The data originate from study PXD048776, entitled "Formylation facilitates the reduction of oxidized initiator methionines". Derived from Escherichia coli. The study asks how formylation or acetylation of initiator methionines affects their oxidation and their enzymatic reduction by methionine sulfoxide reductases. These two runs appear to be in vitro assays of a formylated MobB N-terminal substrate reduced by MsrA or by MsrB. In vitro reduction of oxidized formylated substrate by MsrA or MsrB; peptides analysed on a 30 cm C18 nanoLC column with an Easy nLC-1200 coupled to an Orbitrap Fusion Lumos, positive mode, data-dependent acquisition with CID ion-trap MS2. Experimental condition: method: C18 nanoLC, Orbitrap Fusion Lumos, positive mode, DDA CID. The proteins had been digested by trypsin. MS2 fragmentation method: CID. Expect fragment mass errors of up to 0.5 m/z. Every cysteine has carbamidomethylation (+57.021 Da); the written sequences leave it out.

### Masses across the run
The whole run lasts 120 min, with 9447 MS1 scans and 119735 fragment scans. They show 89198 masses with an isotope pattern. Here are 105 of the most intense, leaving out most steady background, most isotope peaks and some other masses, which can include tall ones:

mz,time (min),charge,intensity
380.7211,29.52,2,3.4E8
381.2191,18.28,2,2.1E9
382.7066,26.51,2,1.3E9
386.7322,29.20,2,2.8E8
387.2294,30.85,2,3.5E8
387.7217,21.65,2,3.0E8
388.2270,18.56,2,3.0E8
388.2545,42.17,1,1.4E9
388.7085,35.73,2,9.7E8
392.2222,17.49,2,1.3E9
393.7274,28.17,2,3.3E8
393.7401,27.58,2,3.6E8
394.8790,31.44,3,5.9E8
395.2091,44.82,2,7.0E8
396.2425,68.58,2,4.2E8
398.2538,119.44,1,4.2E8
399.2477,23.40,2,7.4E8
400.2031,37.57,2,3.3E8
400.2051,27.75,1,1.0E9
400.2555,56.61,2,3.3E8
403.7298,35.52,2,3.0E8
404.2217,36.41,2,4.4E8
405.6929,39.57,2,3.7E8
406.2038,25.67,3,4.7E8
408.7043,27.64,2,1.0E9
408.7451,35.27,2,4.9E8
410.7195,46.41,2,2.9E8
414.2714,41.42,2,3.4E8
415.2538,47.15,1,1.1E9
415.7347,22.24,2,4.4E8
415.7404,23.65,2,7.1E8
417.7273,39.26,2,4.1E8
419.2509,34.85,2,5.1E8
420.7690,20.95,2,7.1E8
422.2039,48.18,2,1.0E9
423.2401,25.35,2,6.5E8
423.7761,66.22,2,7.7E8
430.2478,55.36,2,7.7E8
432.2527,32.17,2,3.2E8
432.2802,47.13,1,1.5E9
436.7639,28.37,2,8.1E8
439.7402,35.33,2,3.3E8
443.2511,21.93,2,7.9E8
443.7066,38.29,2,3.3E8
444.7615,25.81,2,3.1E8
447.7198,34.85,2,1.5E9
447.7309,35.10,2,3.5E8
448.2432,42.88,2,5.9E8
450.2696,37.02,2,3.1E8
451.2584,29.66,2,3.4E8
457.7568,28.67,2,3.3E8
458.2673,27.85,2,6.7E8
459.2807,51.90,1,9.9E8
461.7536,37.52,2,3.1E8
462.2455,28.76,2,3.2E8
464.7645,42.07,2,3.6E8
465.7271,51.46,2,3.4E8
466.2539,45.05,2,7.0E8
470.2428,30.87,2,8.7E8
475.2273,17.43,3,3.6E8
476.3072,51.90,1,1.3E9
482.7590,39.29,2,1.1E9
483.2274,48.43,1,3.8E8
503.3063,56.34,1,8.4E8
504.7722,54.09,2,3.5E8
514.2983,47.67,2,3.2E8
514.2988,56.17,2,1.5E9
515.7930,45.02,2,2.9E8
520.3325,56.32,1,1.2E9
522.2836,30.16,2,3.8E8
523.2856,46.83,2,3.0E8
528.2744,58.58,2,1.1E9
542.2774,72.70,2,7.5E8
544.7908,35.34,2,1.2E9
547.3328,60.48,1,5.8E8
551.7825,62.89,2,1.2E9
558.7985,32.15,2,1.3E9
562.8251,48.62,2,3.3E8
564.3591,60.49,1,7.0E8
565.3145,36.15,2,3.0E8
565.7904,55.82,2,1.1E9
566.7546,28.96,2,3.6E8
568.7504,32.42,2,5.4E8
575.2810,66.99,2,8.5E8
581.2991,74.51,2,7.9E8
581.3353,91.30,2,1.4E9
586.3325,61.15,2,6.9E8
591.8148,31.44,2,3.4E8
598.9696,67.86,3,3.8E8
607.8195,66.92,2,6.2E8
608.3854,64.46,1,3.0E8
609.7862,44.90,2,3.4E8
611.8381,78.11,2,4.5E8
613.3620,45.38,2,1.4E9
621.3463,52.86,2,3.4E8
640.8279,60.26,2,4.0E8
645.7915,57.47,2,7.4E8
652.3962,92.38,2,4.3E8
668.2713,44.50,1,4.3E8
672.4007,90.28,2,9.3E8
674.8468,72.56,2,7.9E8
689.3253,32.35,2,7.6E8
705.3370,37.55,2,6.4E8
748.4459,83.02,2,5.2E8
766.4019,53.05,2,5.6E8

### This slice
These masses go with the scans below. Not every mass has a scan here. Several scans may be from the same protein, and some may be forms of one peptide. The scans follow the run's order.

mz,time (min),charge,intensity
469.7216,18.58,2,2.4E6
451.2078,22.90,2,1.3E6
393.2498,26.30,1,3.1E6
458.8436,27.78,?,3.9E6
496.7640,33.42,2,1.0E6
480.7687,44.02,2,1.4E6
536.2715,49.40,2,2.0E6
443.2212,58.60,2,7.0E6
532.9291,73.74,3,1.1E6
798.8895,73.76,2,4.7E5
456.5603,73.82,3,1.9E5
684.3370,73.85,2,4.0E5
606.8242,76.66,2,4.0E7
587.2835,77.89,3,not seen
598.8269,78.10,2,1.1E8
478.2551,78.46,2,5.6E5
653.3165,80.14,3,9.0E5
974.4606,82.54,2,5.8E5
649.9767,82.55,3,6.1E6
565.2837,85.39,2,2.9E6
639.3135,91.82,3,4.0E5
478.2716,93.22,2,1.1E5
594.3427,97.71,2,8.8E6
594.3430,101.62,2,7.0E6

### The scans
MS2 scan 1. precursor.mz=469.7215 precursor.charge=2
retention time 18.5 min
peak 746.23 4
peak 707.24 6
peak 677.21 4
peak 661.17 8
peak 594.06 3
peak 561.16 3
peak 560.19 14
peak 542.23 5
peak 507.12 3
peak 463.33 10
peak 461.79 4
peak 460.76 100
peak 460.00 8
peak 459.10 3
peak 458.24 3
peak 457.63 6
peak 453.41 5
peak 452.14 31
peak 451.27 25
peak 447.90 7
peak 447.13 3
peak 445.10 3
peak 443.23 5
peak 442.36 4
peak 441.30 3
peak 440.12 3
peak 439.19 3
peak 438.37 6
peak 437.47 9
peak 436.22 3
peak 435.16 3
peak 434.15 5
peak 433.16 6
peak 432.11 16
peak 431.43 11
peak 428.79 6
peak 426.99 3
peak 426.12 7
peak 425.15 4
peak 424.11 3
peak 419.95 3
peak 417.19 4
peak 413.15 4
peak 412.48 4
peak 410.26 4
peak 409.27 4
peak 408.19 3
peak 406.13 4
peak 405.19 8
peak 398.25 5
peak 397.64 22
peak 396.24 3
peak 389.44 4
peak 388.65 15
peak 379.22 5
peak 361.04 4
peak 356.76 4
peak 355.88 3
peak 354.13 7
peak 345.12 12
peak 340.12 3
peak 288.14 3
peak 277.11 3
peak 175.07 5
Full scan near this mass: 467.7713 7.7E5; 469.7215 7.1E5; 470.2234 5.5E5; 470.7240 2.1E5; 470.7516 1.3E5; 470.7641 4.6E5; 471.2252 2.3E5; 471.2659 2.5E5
Peak identities: 175.07 [y1 +R]; 288.14 [y2 +L]; 345.12 [y3 +G]; 432.11 [y4 +S]; 560.19 [y5 +Q]; 707.24 [y6 +M(ox)]; 397.64 [y7 2+ +S]; 507.12 [b5]; 594.06 [b6 +S]; 542.23 [y5-H2O]; 388.65 [y7-H2O 2+]; 361.04 [b4-H2O]; 746.23 [b8-H2O]; 460.76 [p-H2O 2+]; 433.16 [y4 M+1]; 561.16 [y5 M+1]
Possible sequences:
1. SGSM(ox)QSGLR: firm, 99%
Protein: Non-specific ribonucleoside hydrolase RihC (rihC, Q8XA41)

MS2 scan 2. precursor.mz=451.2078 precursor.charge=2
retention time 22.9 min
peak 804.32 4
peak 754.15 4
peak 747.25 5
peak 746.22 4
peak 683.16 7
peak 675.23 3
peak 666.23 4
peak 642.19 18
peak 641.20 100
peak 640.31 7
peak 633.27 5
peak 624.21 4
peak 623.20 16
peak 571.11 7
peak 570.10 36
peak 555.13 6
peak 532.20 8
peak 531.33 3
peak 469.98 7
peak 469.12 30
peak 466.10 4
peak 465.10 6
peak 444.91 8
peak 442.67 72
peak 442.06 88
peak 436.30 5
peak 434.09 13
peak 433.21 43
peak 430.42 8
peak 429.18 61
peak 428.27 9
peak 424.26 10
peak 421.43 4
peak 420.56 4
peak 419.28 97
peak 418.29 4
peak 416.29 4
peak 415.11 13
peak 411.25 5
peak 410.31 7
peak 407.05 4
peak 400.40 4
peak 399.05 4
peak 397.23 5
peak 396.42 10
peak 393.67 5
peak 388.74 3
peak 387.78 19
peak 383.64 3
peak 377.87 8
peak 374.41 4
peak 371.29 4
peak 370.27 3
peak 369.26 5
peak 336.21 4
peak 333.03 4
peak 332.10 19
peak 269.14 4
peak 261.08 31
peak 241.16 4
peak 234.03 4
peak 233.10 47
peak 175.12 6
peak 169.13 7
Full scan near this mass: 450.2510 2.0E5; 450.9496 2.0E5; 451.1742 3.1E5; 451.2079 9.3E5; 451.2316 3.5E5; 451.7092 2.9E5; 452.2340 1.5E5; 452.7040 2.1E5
Peak identities: 469.12 [y4]; 570.10 [y5 +T]; 641.20 [y6 +A]; 261.08 [b2 +M(ox)I]; 332.10 [b3 +A]; 433.21 [b4 +T]; 746.22 [b7 +PES]; 623.20 [y6-H2O]; 415.11 [b4-H2O]; 233.10 [a2]; 442.06 [p-H2O 2+]; 416.29 [b4-H2O M+1]; 434.09 [b4 M+1]; 469.98 [y4 M+1]; 571.11 [y5 M+1]; 624.21 [y6-H2O M+1]; 642.19 [y6 M+1]
Possible sequences:
1. M(ox)IATPESH: firm, 99%
Protein: Dipeptide and tripeptide permease B (dtpB, P36837)

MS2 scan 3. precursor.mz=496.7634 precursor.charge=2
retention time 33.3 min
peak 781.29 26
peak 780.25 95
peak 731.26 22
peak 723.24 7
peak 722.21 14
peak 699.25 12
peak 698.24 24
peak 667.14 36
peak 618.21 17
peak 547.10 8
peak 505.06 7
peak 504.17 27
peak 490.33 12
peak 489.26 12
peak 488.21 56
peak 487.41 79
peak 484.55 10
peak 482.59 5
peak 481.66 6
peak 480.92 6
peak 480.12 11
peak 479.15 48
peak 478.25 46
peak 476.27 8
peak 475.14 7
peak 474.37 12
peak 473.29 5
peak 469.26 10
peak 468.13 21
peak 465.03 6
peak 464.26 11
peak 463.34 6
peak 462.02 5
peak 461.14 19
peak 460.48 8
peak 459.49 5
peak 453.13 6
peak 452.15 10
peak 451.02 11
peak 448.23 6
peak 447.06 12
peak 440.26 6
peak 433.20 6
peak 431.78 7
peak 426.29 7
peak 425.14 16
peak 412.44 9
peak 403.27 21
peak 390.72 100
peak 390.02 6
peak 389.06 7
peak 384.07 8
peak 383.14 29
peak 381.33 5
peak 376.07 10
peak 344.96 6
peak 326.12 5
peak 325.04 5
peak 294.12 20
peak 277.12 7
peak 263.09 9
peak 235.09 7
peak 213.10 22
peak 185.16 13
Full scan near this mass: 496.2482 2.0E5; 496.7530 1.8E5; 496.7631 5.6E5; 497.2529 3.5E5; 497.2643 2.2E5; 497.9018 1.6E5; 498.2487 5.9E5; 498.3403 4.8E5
Peak identities: 447.06 [y5]; 504.17 [y6 +G]; 667.14 [y7 +M(diox)]; 780.25 [y8 +I]; 390.72 [y8 2+]; 440.26 [y9 2+ +V]; 213.10 [b2 +LV]; 185.16 [a2]; 461.14 [a4]; 487.41 [p-H2O 2+]; 505.06 [y6 M+1]; 781.29 [y8 M+1]
Possible sequences:
1. LVIM(diox)GGSAGR: good, 90%
Protein: Non-specific ribonucleoside hydrolase RihC (rihC, Q8XA41)

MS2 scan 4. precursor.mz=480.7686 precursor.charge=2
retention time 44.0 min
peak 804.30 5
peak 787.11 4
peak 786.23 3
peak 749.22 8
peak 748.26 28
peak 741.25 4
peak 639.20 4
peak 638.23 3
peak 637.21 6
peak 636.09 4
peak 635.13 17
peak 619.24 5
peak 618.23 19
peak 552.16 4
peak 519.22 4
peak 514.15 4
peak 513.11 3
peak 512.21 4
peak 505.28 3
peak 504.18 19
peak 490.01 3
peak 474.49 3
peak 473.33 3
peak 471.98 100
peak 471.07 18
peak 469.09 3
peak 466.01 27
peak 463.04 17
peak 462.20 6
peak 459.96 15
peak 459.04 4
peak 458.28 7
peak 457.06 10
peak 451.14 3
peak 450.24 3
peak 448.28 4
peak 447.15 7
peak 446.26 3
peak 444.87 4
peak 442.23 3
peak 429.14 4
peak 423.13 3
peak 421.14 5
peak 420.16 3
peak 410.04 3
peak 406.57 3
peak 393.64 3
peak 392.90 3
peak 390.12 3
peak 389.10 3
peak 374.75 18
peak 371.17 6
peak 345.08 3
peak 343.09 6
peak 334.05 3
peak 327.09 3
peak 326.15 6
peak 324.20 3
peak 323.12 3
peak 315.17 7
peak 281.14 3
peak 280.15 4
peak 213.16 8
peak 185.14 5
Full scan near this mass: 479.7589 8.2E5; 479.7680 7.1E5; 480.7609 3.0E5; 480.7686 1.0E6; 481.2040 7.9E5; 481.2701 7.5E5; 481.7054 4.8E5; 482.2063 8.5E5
Relative to scan 3, the neutral mass is about 31.99 Da lighter. The peaks in common include scan 3's b2, y5 and y6. Shifted by that mass, divided by the ion's charge: that scan's y7 to 635.13, y8 to 748.26, y8 2+ to 374.75.
Peak identities: 390.12 [y4]; 447.15 [y5 +G]; 504.18 [y6 +G]; 635.13 [y7 +M]; 748.26 [y8 +I]; 374.75 [y8 2+]; 213.16 [b2 +LV]; 326.15 [b3 +I]; 457.06 [b4 +M]; 514.15 [b5 +G]; 786.23 [b9]; 618.23 [y7-NH3]; 185.14 [a2]; 471.98 [p-H2O 2+]; 505.28 [y6 M+1]; 619.24 [y7-NH3 M+1]; 636.09 [y7 M+1]; 749.22 [y8 M+1]
Possible sequences:
1. LVIMGGSAGR: firm, 99%
Protein: Non-specific ribonucleoside hydrolase RihC (rihC, Q8XA41)

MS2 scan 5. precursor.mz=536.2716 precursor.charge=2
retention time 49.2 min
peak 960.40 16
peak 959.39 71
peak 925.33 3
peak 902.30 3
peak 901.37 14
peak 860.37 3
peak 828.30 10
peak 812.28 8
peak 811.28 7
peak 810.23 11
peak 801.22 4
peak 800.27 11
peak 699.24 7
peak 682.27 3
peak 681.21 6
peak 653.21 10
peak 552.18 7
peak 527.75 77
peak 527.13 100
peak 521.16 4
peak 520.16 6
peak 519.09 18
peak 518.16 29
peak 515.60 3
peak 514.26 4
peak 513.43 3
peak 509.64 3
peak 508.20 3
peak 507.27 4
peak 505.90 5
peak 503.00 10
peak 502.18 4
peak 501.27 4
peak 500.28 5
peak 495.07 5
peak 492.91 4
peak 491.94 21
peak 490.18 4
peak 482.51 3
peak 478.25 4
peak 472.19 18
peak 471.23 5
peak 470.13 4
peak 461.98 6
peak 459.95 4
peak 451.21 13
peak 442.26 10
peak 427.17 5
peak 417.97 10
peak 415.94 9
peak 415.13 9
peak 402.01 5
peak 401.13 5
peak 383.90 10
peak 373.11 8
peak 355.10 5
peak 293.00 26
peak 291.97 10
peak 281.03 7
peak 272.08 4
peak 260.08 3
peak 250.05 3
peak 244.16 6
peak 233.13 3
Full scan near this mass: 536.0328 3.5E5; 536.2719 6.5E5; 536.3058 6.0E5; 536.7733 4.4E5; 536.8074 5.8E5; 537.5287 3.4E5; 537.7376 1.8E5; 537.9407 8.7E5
Peak identities: no assignments
Possible sequences: no peptide assigned

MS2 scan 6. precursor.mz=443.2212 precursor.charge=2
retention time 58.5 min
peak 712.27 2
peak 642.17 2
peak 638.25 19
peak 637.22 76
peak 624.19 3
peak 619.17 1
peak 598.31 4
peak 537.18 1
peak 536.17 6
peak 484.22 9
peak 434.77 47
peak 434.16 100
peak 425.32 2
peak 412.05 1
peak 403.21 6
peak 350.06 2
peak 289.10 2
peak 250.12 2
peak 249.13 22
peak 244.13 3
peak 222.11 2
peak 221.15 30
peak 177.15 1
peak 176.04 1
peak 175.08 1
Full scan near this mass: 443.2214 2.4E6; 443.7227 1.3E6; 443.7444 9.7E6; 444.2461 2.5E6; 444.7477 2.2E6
Peak identities: 244.13 [y2 +PK]; 536.17 [y4 +YE]; 637.22 [y5 +T]; 249.13 [b2 +TF]; 350.06 [b3 +T]; 642.17 [b5 +YE]; 624.19 [b5-H2O]; 221.15 [a2]; 434.16 [p-H2O 2+]; 537.18 [y4 M+1]; 638.25 [y5 M+1]
Possible sequences:
1. TFTYEPK: good, 90%
Protein: Tryptophanase (tnaA, P0A853)

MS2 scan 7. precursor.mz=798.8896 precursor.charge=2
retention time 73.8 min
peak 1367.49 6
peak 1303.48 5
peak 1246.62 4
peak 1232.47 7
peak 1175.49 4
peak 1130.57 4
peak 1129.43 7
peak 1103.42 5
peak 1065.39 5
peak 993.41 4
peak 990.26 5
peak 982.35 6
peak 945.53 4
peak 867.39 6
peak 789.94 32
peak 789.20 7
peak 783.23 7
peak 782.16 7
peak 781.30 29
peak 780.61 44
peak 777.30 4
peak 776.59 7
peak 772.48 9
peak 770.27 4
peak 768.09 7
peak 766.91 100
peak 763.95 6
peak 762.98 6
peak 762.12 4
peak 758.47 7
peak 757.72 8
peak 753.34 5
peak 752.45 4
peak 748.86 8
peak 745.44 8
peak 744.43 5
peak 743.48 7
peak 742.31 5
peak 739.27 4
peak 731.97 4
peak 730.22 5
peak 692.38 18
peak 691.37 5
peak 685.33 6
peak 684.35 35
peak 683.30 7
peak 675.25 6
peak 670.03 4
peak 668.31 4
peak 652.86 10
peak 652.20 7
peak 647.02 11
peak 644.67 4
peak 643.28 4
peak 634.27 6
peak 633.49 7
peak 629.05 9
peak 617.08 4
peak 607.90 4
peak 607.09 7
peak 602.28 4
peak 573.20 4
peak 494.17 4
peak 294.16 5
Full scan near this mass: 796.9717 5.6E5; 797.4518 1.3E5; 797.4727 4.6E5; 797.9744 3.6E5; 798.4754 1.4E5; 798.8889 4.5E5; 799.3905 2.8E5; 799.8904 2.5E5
Peak identities: 294.16 [y2 +FK]; 494.17 [y4 +EA]; 607.09 [y5 +I]; 867.39 [y7 +FI]; 982.35 [y8 +D]; 1129.43 [y9 +M(ox)]; 1367.49 [y11 +TH]; 684.35 [y11 2+]; 748.86 [y12 2+ +Q]; 730.22 [b6]; 990.26 [b8 +FI]; 1103.42 [b9 +I]; 1232.47 [b10 +E]; 1303.48 [b11 +A]; 789.94 [p-H2O 2+]; 1130.57 [y9 M+1]
Possible sequences:
1. TQTHM(ox)DFIIEAFK: firm, 99%
Protein: Tryptophanase (tnaA, P0A853)

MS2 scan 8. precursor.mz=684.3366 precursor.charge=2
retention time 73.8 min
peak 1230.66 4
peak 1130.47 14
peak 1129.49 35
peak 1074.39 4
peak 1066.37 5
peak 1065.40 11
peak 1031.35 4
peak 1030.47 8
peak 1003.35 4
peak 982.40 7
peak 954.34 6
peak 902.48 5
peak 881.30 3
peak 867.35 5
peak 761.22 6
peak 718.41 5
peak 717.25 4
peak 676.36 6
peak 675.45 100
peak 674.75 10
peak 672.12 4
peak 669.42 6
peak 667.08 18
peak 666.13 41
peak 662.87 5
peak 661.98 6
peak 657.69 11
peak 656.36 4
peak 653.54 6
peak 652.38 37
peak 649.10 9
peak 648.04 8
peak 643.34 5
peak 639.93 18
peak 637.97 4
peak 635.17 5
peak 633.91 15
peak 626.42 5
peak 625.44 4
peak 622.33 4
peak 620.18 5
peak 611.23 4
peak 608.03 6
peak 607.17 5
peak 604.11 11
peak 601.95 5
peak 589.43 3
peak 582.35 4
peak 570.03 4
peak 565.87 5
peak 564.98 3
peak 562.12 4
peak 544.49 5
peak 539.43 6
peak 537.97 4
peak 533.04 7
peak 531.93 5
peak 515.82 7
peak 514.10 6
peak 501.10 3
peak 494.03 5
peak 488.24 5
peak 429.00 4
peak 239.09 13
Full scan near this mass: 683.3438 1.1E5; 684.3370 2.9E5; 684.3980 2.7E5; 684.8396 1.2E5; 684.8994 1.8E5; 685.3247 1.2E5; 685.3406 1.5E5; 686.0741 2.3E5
Against scan 7, the neutral mass is about 229.11 Da lighter. Recurring here: that scan's y4, y5, y7, y8 and y9. Moved by the same mass, divided by the ion's charge: scan 7's b6 to 501.10 (b4 here), b8 to 761.22 (b6 here), b10 to 1003.35 (b8 here), b11 to 1074.39 (b9 here), y12 2+ to 633.91 (y10 2+ here).
Peak identities: 494.03 [y4]; 607.17 [y5 +I]; 867.35 [y7 +FI]; 982.40 [y8 +D]; 1129.49 [y9 +M(ox)]; 633.91 [y10 2+ +H]; 239.09 [b2 +TH]; 501.10 [b4 +M(ox)D]; 648.04 [b5 +F]; 761.22 [b6 +I]; 1003.35 [b8 +IE]; 1074.39 [b9 +A]; 620.18 [a5]; 675.45 [p-H2O 2+]; 1130.47 [y9 M+1]
Possible sequences:
1. THM(ox)DFIIEAFK: firm, 99%
Protein: Tryptophanase (tnaA, P0A853)

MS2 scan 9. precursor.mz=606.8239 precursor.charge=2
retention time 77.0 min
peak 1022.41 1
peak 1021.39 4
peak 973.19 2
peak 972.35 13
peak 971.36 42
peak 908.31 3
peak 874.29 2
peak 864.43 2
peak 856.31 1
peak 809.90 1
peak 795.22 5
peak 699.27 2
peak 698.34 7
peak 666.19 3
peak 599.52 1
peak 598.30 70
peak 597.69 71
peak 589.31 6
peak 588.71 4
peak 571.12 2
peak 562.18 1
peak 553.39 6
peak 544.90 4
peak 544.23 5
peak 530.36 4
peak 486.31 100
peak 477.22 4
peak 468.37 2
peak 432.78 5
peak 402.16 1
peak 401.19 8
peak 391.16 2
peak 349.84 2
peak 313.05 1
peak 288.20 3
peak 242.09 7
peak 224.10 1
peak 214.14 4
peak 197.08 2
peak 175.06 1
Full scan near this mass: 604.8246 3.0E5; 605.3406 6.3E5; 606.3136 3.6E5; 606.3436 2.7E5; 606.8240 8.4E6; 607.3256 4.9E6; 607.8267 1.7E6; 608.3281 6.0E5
Peak identities: 175.06 [y1 +R]; 288.20 [y2 +L]; 401.19 [y3 +L]; 530.36 [y4 +E]; 698.34 [y6 +PA]; 971.36 [y8 +P(ox)C]; 486.31 [y8 2+]; 242.09 [b2 +QL]; 477.22 [y8-H2O 2+]; 224.10 [b2-H2O]; 666.19 [b6-NH3]; 795.22 [b7-NH3]; 908.31 [b8-NH3]; 1021.39 [b9-NH3]; 214.14 [a2]; 597.69 [p-H2O 2+]; 402.16 [y3 M+1]; 699.27 [y6 M+1]; 972.35 [y8 M+1]; 1022.41 [b9-NH3 M+1]
Possible sequences:
1. QLP(ox)CPAELLR: tentative, 60%
2. QLPCP(ox)AELLR: speculative, 15%
3. other: speculative, 25%
Localization is not certain.
Protein: Tryptophanase (tnaA, P0A853), if the peptide is right

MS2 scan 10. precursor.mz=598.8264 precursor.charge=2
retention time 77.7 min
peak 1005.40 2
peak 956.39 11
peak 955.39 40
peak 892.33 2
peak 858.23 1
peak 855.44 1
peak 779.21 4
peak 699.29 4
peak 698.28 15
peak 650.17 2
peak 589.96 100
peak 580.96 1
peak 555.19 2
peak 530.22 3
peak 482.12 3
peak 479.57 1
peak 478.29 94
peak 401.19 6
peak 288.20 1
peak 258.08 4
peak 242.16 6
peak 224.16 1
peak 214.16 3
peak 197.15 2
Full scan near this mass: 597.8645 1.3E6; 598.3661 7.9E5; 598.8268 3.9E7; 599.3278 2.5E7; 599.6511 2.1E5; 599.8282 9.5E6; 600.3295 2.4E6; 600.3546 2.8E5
Peak identities: 288.20 [y2 +LR]; 401.19 [y3 +L]; 530.22 [y4 +E]; 698.28 [y6 +PA]; 955.39 [y8 +PC]; 478.29 [y8 2+]; 242.16 [b2 +QL]; 482.12 [b4-NH3]; 650.17 [b6-NH3]; 779.21 [b7-NH3]; 892.33 [b8-NH3]; 1005.40 [b9-NH3]; 214.16 [a2]; 589.96 [p-H2O 2+]; 699.29 [y6 M+1]; 956.39 [y8 M+1]
Possible sequences:
1. QLPCPAELLR: firm, 99%
Protein: Tryptophanase (tnaA, P0A853)

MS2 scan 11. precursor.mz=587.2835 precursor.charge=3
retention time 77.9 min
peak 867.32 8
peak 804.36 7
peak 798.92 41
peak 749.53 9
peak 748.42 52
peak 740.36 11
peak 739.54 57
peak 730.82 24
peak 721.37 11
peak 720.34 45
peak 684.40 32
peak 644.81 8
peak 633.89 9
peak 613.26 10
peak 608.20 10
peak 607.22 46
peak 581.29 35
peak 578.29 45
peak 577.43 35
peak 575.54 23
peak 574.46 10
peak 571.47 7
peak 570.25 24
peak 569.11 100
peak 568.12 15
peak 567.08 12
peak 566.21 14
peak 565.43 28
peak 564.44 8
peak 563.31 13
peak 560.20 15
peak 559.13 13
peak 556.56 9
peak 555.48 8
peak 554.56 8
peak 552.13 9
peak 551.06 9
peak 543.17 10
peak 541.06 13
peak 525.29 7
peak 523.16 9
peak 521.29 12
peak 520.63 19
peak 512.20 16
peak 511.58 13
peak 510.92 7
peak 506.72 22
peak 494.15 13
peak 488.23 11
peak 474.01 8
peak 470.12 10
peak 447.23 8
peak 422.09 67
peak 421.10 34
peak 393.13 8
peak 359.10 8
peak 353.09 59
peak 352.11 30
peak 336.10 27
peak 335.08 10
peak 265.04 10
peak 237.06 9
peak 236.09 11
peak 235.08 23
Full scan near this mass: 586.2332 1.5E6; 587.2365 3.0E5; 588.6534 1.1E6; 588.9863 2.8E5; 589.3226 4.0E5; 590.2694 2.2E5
Compared with scan 7, the neutral mass is about 163.06 Da heavier. The peaks in common include that scan's y5, y7, y11 2+ and y12 2+.
Peak identities: 607.22 [y5]; 720.34 [y6 +I]; 867.32 [y7 +F]; 565.43 [y9 2+ +M(ox)D]; 684.40 [y11 2+ +TH]; 748.42 [y12 2+ +Q]; 798.92 [y13 2+ +T]; 265.04 [b2 +YT]; 393.13 [b3 +Q]; 447.23 [b7 2+]; 520.63 [b8 2+ +F]; 577.43 [b9 2+ +I]; 613.26 [b5-H2O]; 494.15 [b4 or y4]; 633.89 [y10 2+ or b10 2+]; 581.29 [p-H2O 3+]; 608.20 [y5 M+1]; 721.37 [y6 M+1]
Possible sequences:
1. YTQTHM(ox)DFIIEAFK: firm, 99%
Protein: Tryptophanase (tnaA, P0A853)

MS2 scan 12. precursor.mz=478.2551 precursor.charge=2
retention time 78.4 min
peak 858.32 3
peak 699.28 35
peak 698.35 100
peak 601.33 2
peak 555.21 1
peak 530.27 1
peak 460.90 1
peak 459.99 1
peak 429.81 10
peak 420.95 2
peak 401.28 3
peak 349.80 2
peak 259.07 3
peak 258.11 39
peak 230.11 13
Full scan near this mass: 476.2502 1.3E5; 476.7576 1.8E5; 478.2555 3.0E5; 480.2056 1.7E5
Compared with scan 10, this peptide measures about 241.14 Da lighter. The peaks in common include scan 10's y3, y4 and y6.
Peak identities: 401.28 [y3 +LLR]; 530.27 [y4 +E]; 601.33 [y5 +A]; 698.35 [y6 +P]; 349.80 [y6 2+]; 858.32 [y7 +C]; 429.81 [y7 2+]; 258.11 [b2 +PC]; 555.21 [b5 +PAE]; 230.11 [a2]; 699.28 [y6 M+1]
Possible sequences:
1. PCPAELLR: firm, 99%
Protein: Tryptophanase (tnaA, P0A853)

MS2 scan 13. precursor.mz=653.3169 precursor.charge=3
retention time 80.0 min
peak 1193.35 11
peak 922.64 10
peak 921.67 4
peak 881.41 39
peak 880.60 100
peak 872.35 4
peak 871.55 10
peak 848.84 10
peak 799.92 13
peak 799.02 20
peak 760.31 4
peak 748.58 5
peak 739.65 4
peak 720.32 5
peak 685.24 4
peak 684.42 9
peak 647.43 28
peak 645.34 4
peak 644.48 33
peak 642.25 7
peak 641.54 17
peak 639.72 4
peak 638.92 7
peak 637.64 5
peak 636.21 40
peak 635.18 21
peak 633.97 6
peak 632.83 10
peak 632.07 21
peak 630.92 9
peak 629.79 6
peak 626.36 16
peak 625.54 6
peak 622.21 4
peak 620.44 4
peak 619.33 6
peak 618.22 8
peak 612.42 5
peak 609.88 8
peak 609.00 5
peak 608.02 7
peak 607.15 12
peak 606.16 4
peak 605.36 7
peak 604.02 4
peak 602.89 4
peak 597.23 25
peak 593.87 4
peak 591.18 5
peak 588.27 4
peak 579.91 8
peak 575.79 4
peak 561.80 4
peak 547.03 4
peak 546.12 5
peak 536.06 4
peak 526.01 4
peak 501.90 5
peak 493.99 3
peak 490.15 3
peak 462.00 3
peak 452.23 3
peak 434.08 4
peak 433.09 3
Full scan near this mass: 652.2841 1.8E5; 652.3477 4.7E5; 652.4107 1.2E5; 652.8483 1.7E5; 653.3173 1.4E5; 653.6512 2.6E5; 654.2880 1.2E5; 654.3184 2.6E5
Compared with scan 11, the neutral mass is about 198.10 Da heavier. Shared peaks include scan 11's y5, y6, y11 2+, y12 2+ and y13 2+. Shifted by that mass: that scan's b3 to 591.18 (b5 here).
Peak identities: 607.15 [y5]; 720.32 [y6 +I]; 684.42 [y11 2+]; 748.58 [y12 2+ +Q]; 799.02 [y13 2+ +T]; 880.60 [y14 2+ +Y]; 591.18 [b5]; 871.55 [y14-H2O 2+]; 647.43 [p-H2O 3+]
Possible sequences:
1. (+26)-ATYTQTHM(ox)DFIIEAFK: fair, 80%
2. other: speculative, 20%
Protein: Tryptophanase (tnaA, P0A853), if the peptide is right

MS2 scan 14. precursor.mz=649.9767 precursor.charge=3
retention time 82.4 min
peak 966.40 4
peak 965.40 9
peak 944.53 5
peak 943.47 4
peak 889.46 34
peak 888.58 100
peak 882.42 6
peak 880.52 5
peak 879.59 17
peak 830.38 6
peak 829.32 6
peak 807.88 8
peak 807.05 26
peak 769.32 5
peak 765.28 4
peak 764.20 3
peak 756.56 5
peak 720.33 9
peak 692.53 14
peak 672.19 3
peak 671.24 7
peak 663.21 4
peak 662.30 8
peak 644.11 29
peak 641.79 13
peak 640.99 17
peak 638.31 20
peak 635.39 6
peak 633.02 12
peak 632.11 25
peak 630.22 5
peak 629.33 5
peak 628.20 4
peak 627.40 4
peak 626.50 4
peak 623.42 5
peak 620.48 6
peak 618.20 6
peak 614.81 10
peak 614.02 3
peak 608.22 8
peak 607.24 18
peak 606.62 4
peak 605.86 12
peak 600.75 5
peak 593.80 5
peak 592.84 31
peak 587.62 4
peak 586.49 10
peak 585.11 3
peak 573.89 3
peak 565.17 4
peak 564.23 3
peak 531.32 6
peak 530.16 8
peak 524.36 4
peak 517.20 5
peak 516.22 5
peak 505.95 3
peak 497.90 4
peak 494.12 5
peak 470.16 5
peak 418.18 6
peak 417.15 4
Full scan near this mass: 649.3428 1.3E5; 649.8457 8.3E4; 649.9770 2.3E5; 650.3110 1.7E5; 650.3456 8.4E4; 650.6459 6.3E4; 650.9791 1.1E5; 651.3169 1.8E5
Relative to scan 11, this peptide measures about 188.08 Da heavier. The peaks in common include scan 11's y5 and y6. Shifted by that mass, divided by the ion's charge: scan 11's b8 2+ to 614.81 (b10 2+ here).
Peak identities: 607.24 [y5]; 720.33 [y6 +I]; 692.53 [y11 2+]; 807.05 [y13 2+ +TQ]; 888.58 [y14 2+ +Y]; 592.84 [y14 3+]; 614.81 [b10 2+]; 879.59 [y14-H2O 2+]; 605.86 [b10-H2O 2+]; 662.30 [b11-H2O 2+]; 638.31 [a6]; 644.11 [p-H2O 3+]; 608.22 [y5 M+1]
Possible sequences:
1. ATYTQTH(ox)M(ox)DFIIEAFK: good, 90%
Protein: Tryptophanase (tnaA, P0A853)

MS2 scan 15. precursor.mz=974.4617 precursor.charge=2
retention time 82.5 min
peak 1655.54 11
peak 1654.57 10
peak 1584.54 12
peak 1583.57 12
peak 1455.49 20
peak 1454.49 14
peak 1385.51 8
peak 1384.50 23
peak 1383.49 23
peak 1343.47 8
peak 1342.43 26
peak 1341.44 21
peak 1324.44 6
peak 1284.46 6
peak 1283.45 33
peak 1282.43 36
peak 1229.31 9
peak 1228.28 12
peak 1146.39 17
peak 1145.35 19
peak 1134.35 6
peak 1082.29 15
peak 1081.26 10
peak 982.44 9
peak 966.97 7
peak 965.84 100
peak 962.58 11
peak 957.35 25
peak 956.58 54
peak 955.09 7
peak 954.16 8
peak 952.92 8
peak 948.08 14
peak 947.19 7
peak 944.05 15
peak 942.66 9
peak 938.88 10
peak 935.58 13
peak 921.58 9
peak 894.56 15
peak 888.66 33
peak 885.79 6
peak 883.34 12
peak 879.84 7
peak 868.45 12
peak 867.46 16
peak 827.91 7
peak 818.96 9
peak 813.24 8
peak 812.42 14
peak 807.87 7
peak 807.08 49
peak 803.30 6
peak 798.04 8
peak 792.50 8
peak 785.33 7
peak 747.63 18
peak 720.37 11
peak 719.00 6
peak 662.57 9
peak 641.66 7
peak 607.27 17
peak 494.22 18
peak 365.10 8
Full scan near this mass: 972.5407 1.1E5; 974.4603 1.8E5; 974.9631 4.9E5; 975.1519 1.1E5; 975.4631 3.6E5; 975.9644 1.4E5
Same neutral mass as scan 14, in a different charge state and at about the same time. A modification may sit on another residue here, which would move the fragments between the two sites. Shared peaks include scan 14's y5, y6, y13 2+ and y14 2+.
Peak identities: 365.10 [y3 +AFK]; 494.22 [y4 +E]; 607.27 [y5 +I]; 720.37 [y6 +I]; 867.46 [y7 +F]; 982.44 [y8 +D]; 1145.35 [y9 +M(diox)]; 1282.43 [y10 +H]; 641.66 [y10 2+]; 1383.49 [y11 +T]; 807.08 [y13 2+ +TQ]; 888.66 [y14 2+ +Y]; 938.88 [y15 2+ +T]; 803.30 [b7]; 1081.26 [b9 +M(diox)D]; 1228.28 [b10 +F]; 1341.44 [b11 +I]; 1454.49 [b12 +I]; 1583.57 [b13 +E]; 792.50 [b13 2+]; 1654.57 [b14 +A]; 827.91 [b14 2+]; 785.33 [b7-H2O]; 1324.44 [b11-NH3]; 1146.39 [y9 M+1]; 1229.31 [b10 M+1]; 1283.45 [y10 M+1]; 1384.50 [y11 M+1]; 1584.54 [b13 M+1]; 1655.54 [b14 M+1]
Possible sequences:
1. ATYTQTHM(diox)DFIIEAFK: good, 90%
Protein: Tryptophanase (tnaA, P0A853)

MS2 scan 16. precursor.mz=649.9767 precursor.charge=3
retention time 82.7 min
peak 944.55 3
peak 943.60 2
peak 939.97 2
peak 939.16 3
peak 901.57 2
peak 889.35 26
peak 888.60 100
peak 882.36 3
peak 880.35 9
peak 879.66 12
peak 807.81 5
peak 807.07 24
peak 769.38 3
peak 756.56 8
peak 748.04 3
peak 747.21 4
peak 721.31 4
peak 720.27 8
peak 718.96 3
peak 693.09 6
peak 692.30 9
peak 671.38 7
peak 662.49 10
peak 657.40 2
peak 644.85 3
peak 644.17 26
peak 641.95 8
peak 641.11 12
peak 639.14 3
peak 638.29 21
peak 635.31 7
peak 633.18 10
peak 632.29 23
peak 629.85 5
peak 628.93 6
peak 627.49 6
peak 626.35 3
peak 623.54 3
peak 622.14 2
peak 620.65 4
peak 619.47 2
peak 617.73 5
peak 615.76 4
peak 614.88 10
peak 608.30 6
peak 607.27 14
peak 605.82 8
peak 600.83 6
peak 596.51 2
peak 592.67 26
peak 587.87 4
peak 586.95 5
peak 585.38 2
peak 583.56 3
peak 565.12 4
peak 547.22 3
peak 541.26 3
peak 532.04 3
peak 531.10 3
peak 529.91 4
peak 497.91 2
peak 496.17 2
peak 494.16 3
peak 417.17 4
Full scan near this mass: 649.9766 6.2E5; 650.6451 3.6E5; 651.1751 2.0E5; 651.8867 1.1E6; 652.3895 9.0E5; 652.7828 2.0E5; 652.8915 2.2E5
Same precursor as scan 14 and at about the same time. The peaks in common include scan 14's b10 2+, y5, y11 2+, y13 2+, y14 2+ and y14 3+.
Peak identities: 494.16 [y4]; 607.27 [y5 +I]; 692.30 [y11 2+]; 807.07 [y13 2+ +TQ]; 888.60 [y14 2+ +Y]; 592.67 [y14 3+]; 614.88 [b10 2+]; 879.66 [y14-H2O 2+]; 605.82 [b10-H2O 2+]; 662.49 [b11-H2O 2+]; 638.29 [a6]; 644.17 [p-H2O 3+]; 608.30 [y5 M+1]
Possible sequences:
1. ATYTQTH(ox)M(ox)DFIIEAFK: fair, 70%
2. other: speculative, 30%
Protein: Tryptophanase (tnaA, P0A853), if the peptide is right

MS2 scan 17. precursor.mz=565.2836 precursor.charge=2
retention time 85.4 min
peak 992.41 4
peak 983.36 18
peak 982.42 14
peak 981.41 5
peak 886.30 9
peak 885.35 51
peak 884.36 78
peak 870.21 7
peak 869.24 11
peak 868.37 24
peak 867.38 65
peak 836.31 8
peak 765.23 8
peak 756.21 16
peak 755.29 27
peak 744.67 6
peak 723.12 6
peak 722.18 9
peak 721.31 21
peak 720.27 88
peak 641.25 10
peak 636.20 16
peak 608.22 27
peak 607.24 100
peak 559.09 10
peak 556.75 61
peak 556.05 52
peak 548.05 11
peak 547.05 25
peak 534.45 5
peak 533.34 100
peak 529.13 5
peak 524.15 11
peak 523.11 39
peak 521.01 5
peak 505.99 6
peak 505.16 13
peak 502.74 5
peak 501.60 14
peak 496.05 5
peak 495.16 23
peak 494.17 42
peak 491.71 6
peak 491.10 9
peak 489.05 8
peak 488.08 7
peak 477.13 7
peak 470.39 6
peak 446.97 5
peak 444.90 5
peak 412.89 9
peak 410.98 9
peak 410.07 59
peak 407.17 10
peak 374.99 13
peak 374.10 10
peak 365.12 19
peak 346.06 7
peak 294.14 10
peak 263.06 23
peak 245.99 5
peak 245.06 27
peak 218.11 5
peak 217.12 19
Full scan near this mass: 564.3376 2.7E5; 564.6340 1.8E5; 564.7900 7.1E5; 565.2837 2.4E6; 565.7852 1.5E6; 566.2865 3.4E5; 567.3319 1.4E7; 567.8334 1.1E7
Relative to scan 8, this peptide measures about 238.11 Da lighter. Shared peaks include that scan's y4, y5, y7 and y8. Moved by the same mass: that scan's b4 to 263.06 (b2 here), b5 to 410.07 (b3 here), b6 to 523.11 (b4 here), b8 to 765.23 (b6 here), b9 to 836.31 (b7 here).
Peak identities: 294.14 [y2 +FK]; 365.12 [y3 +A]; 494.17 [y4 +E]; 607.24 [y5 +I]; 720.27 [y6 +I]; 867.38 [y7 +F]; 982.42 [y8 +D]; 491.71 [y8 2+]; 263.06 [b2 +M(ox)D]; 410.07 [b3 +F]; 523.11 [b4 +I]; 636.20 [b5 +I]; 765.23 [b6 +E]; 836.31 [b7 +A]; 983.36 [b8 +F]; 477.13 [y4-NH3]; 245.06 [b2-H2O]; 505.16 [b4-H2O]; 556.05 [p-H2O 2+]; 410.98 [b3 M+1]; 524.15 [b4 M+1]; 608.22 [y5 M+1]; 721.31 [y6 M+1]; 868.37 [y7 M+1]
Possible sequences:
1. M(ox)DFIIEAFK: firm, 99%
Protein: Tryptophanase (tnaA, P0A853)

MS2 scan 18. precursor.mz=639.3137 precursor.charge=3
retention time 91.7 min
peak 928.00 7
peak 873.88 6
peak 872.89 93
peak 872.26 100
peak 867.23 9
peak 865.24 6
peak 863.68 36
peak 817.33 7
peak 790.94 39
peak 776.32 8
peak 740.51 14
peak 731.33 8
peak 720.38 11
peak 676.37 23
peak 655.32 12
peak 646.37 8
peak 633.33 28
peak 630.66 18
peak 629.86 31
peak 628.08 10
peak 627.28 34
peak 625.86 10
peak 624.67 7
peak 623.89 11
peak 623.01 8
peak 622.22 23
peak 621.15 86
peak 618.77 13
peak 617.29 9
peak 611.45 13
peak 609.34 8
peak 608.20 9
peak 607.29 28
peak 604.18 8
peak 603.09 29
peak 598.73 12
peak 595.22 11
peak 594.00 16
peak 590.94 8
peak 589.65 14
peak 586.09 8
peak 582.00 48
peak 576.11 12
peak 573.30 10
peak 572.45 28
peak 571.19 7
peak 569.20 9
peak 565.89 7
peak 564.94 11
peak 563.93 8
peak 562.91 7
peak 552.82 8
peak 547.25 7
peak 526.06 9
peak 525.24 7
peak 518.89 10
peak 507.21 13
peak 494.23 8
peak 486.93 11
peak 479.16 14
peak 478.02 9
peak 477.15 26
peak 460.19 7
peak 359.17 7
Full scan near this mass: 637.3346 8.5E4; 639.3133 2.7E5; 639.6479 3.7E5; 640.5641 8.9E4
Compared with scan 14, the neutral mass is about 31.99 Da lighter. Shared peaks include scan 14's y5 and y6. Shifted by that mass, divided by the ion's charge: scan 14's b10 2+ to 598.73, y11 2+ to 676.37, y13 2+ to 790.94, y14 2+ to 872.26, y14 3+ to 582.00.
Peak identities: 494.23 [y4]; 607.29 [y5 +I]; 720.38 [y6 +I]; 625.86 [y10 2+]; 676.37 [y11 2+ +T]; 740.51 [y12 2+ +Q]; 790.94 [y13 2+ +T]; 872.26 [y14 2+ +Y]; 582.00 [y14 3+]; 525.24 [b9 2+]; 598.73 [b10 2+ +F]; 655.32 [b11 2+ +I]; 776.32 [b13 2+ +IE]; 547.25 [b5-H2O]; 608.20 [y5 M+1]
Possible sequences:
1. ATYTQTHMDFIIEAFK: firm, 99%
Protein: Tryptophanase (tnaA, P0A853)

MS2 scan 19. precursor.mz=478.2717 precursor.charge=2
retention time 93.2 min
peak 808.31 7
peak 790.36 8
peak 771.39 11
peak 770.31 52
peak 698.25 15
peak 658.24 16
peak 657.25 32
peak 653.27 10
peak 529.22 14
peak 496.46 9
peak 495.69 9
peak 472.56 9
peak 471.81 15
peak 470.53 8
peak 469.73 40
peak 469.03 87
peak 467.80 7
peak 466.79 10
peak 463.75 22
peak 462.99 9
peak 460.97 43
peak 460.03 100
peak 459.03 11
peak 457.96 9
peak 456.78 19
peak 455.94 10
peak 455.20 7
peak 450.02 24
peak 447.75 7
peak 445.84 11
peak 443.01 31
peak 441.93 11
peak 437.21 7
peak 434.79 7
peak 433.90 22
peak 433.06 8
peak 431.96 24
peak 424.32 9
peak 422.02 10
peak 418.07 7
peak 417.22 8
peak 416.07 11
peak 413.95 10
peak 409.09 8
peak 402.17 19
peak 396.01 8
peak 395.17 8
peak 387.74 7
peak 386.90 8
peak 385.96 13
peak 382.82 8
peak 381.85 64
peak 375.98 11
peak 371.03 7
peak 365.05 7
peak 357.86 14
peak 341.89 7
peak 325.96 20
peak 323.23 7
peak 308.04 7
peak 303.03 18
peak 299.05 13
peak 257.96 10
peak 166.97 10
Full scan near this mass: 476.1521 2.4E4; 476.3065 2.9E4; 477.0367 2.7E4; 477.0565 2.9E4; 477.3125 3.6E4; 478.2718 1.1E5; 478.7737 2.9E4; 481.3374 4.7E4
Peak identities: 303.03 [y2 +HF]; 416.07 [y3 +L]; 529.22 [y4 +L]; 657.25 [y5 +Q]; 770.31 [y6 +L]; 299.05 [b3 +NAL]; 653.27 [b6 +QLL]; 790.36 [b7 +H]; 409.09 [b4-H2O]; 469.03 [p-H2O 2+]; 658.24 [y5 M+1]; 771.39 [y6 M+1]
Possible sequences:
1. NALQLLHF: firm, 98%
Protein: Non-specific ribonucleoside hydrolase RihC (rihC, Q8XA41)

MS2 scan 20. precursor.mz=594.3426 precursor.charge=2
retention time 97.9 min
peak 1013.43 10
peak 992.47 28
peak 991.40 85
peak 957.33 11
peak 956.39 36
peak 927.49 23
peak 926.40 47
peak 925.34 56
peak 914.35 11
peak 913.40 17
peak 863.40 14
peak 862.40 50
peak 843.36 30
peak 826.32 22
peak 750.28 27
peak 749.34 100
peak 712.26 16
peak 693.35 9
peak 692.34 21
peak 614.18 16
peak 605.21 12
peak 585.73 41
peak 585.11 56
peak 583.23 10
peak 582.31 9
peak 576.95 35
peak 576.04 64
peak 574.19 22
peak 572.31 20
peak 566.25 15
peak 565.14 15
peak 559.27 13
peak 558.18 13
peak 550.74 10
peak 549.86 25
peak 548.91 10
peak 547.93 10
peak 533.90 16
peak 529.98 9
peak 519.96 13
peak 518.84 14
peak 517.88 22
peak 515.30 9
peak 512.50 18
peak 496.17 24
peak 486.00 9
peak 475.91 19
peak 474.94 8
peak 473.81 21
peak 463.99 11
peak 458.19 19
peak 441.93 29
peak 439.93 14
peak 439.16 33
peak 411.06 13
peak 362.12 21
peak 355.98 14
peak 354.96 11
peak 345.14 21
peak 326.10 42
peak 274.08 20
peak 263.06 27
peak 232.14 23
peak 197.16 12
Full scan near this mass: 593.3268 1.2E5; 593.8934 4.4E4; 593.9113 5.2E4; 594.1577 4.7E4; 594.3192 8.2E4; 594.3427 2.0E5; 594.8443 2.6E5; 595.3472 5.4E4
Peak identities: 232.14 [y2 +GR]; 345.14 [y3 +L]; 458.19 [y4 +L]; 605.21 [y5 +F]; 692.34 [y6 +S]; 749.34 [y7 +G]; 862.40 [y8 +I]; 991.40 [y9 +E]; 197.16 [b2 +(+26)-AV]; 326.10 [b3 +E]; 439.16 [b4 +I]; 496.17 [b5 +G]; 583.23 [b6 +S]; 843.36 [b8 +FL]; 956.39 [b9 +L]; 1013.43 [b10 +G]; 565.14 [b6-H2O]; 712.26 [b7-H2O]; 585.11 [p-H2O 2+]; 693.35 [y6 M+1]; 750.28 [y7 M+1]; 863.40 [y8 M+1]; 957.33 [b9 M+1]; 992.47 [y9 M+1]
Possible sequences:
1. (+26)-AVEIGSFLLGR: good, 85%
2. other: speculative, 15%
Protein: Tryptophanase (tnaA, P0A853)

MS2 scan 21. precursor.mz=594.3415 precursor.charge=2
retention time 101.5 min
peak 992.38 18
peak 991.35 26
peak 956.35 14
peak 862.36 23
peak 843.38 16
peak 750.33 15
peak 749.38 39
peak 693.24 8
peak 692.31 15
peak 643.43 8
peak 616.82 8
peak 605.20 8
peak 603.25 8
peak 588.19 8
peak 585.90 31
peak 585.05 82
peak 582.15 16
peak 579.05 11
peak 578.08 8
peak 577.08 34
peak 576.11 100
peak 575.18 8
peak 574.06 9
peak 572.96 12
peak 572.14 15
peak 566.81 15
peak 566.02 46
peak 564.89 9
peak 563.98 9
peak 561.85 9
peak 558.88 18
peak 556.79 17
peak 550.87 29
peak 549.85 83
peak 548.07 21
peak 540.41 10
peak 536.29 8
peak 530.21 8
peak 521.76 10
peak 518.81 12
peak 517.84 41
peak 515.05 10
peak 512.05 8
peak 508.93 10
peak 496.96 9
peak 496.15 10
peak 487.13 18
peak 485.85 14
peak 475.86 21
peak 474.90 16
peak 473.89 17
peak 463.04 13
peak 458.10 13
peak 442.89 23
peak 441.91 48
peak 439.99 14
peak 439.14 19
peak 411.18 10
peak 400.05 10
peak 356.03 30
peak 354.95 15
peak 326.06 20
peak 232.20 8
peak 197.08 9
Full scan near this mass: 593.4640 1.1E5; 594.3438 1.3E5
The same precursor as scan 20, but 4 min later. Shared peaks include scan 20's b8, y2, y4, y5, y6, y7, y8 and y9.
Peak identities: 232.20 [y2 +GR]; 458.10 [y4 +LL]; 605.20 [y5 +F]; 692.31 [y6 +S]; 749.38 [y7 +G]; 862.36 [y8 +I]; 991.35 [y9 +E]; 197.08 [b2 +(+26)-AV]; 326.06 [b3 +E]; 439.14 [b4 +I]; 496.15 [b5 +G]; 843.38 [b8 +SFL]; 411.18 [a4]; 585.05 [p-H2O 2+]; 693.24 [y6 M+1]; 750.33 [y7 M+1]; 992.38 [y9 M+1]
Possible sequences:
1. (+26)-AVEIGSFLLGR: fair, 70%
2. other: speculative, 30%
Protein: Tryptophanase (tnaA, P0A853), if the peptide is right

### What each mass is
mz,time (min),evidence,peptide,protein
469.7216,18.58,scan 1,SGSM(ox)QSGLR,rihC
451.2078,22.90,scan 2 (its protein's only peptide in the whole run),M(ox)IATPESH,dtpB (rests on one peptide)
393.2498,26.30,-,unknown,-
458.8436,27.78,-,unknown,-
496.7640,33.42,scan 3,LVIM(diox)GGSAGR,rihC
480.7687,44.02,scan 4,LVIMGGSAGR,rihC
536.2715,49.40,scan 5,unknown,-
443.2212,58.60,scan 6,TFTYEPK,tnaA
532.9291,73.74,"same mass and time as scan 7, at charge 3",TQTHM(ox)DFIIEAFK,tnaA
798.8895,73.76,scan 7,TQTHM(ox)DFIIEAFK,tnaA
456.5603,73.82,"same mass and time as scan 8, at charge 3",THM(ox)DFIIEAFK,tnaA
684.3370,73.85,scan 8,THM(ox)DFIIEAFK,tnaA
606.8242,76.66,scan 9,QLP(ox)CPAELLR (uncertain),"tnaA, if the peptide is right"
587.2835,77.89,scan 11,YTQTHM(ox)DFIIEAFK,tnaA
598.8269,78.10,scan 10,QLPCPAELLR,tnaA
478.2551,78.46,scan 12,PCPAELLR,tnaA
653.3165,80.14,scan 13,(+26)-ATYTQTHM(ox)DFIIEAFK (uncertain),"tnaA, if the peptide is right"
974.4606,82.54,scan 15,ATYTQTHM(diox)DFIIEAFK,tnaA
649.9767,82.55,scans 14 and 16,ATYTQTH(ox)M(ox)DFIIEAFK,tnaA
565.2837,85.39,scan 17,M(ox)DFIIEAFK,tnaA
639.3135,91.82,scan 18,ATYTQTHMDFIIEAFK,tnaA
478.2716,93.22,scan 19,NALQLLHF,rihC
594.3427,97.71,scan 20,(+26)-AVEIGSFLLGR,tnaA
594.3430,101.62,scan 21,(+26)-AVEIGSFLLGR (uncertain),"tnaA, if the peptide is right"

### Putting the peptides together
- Scans 1, 3, 4 and 19: 3 peptides of Non-specific ribonucleoside hydrolase RihC (rihC, Q8XA41). These scans cover residues 48-55, 146-155 and 223-231 of its 304 residues.
- Scans 6, 7, 8, 10, 11, 12, 14, 15, 17, 18 and 20: 9 peptides of Tryptophanase (tnaA, P0A853). These scans cover residues 393-403, 410-419, 425-440 and 453-459 of its 471 residues. Scans 9, 13, 16 and 21 may belong here too.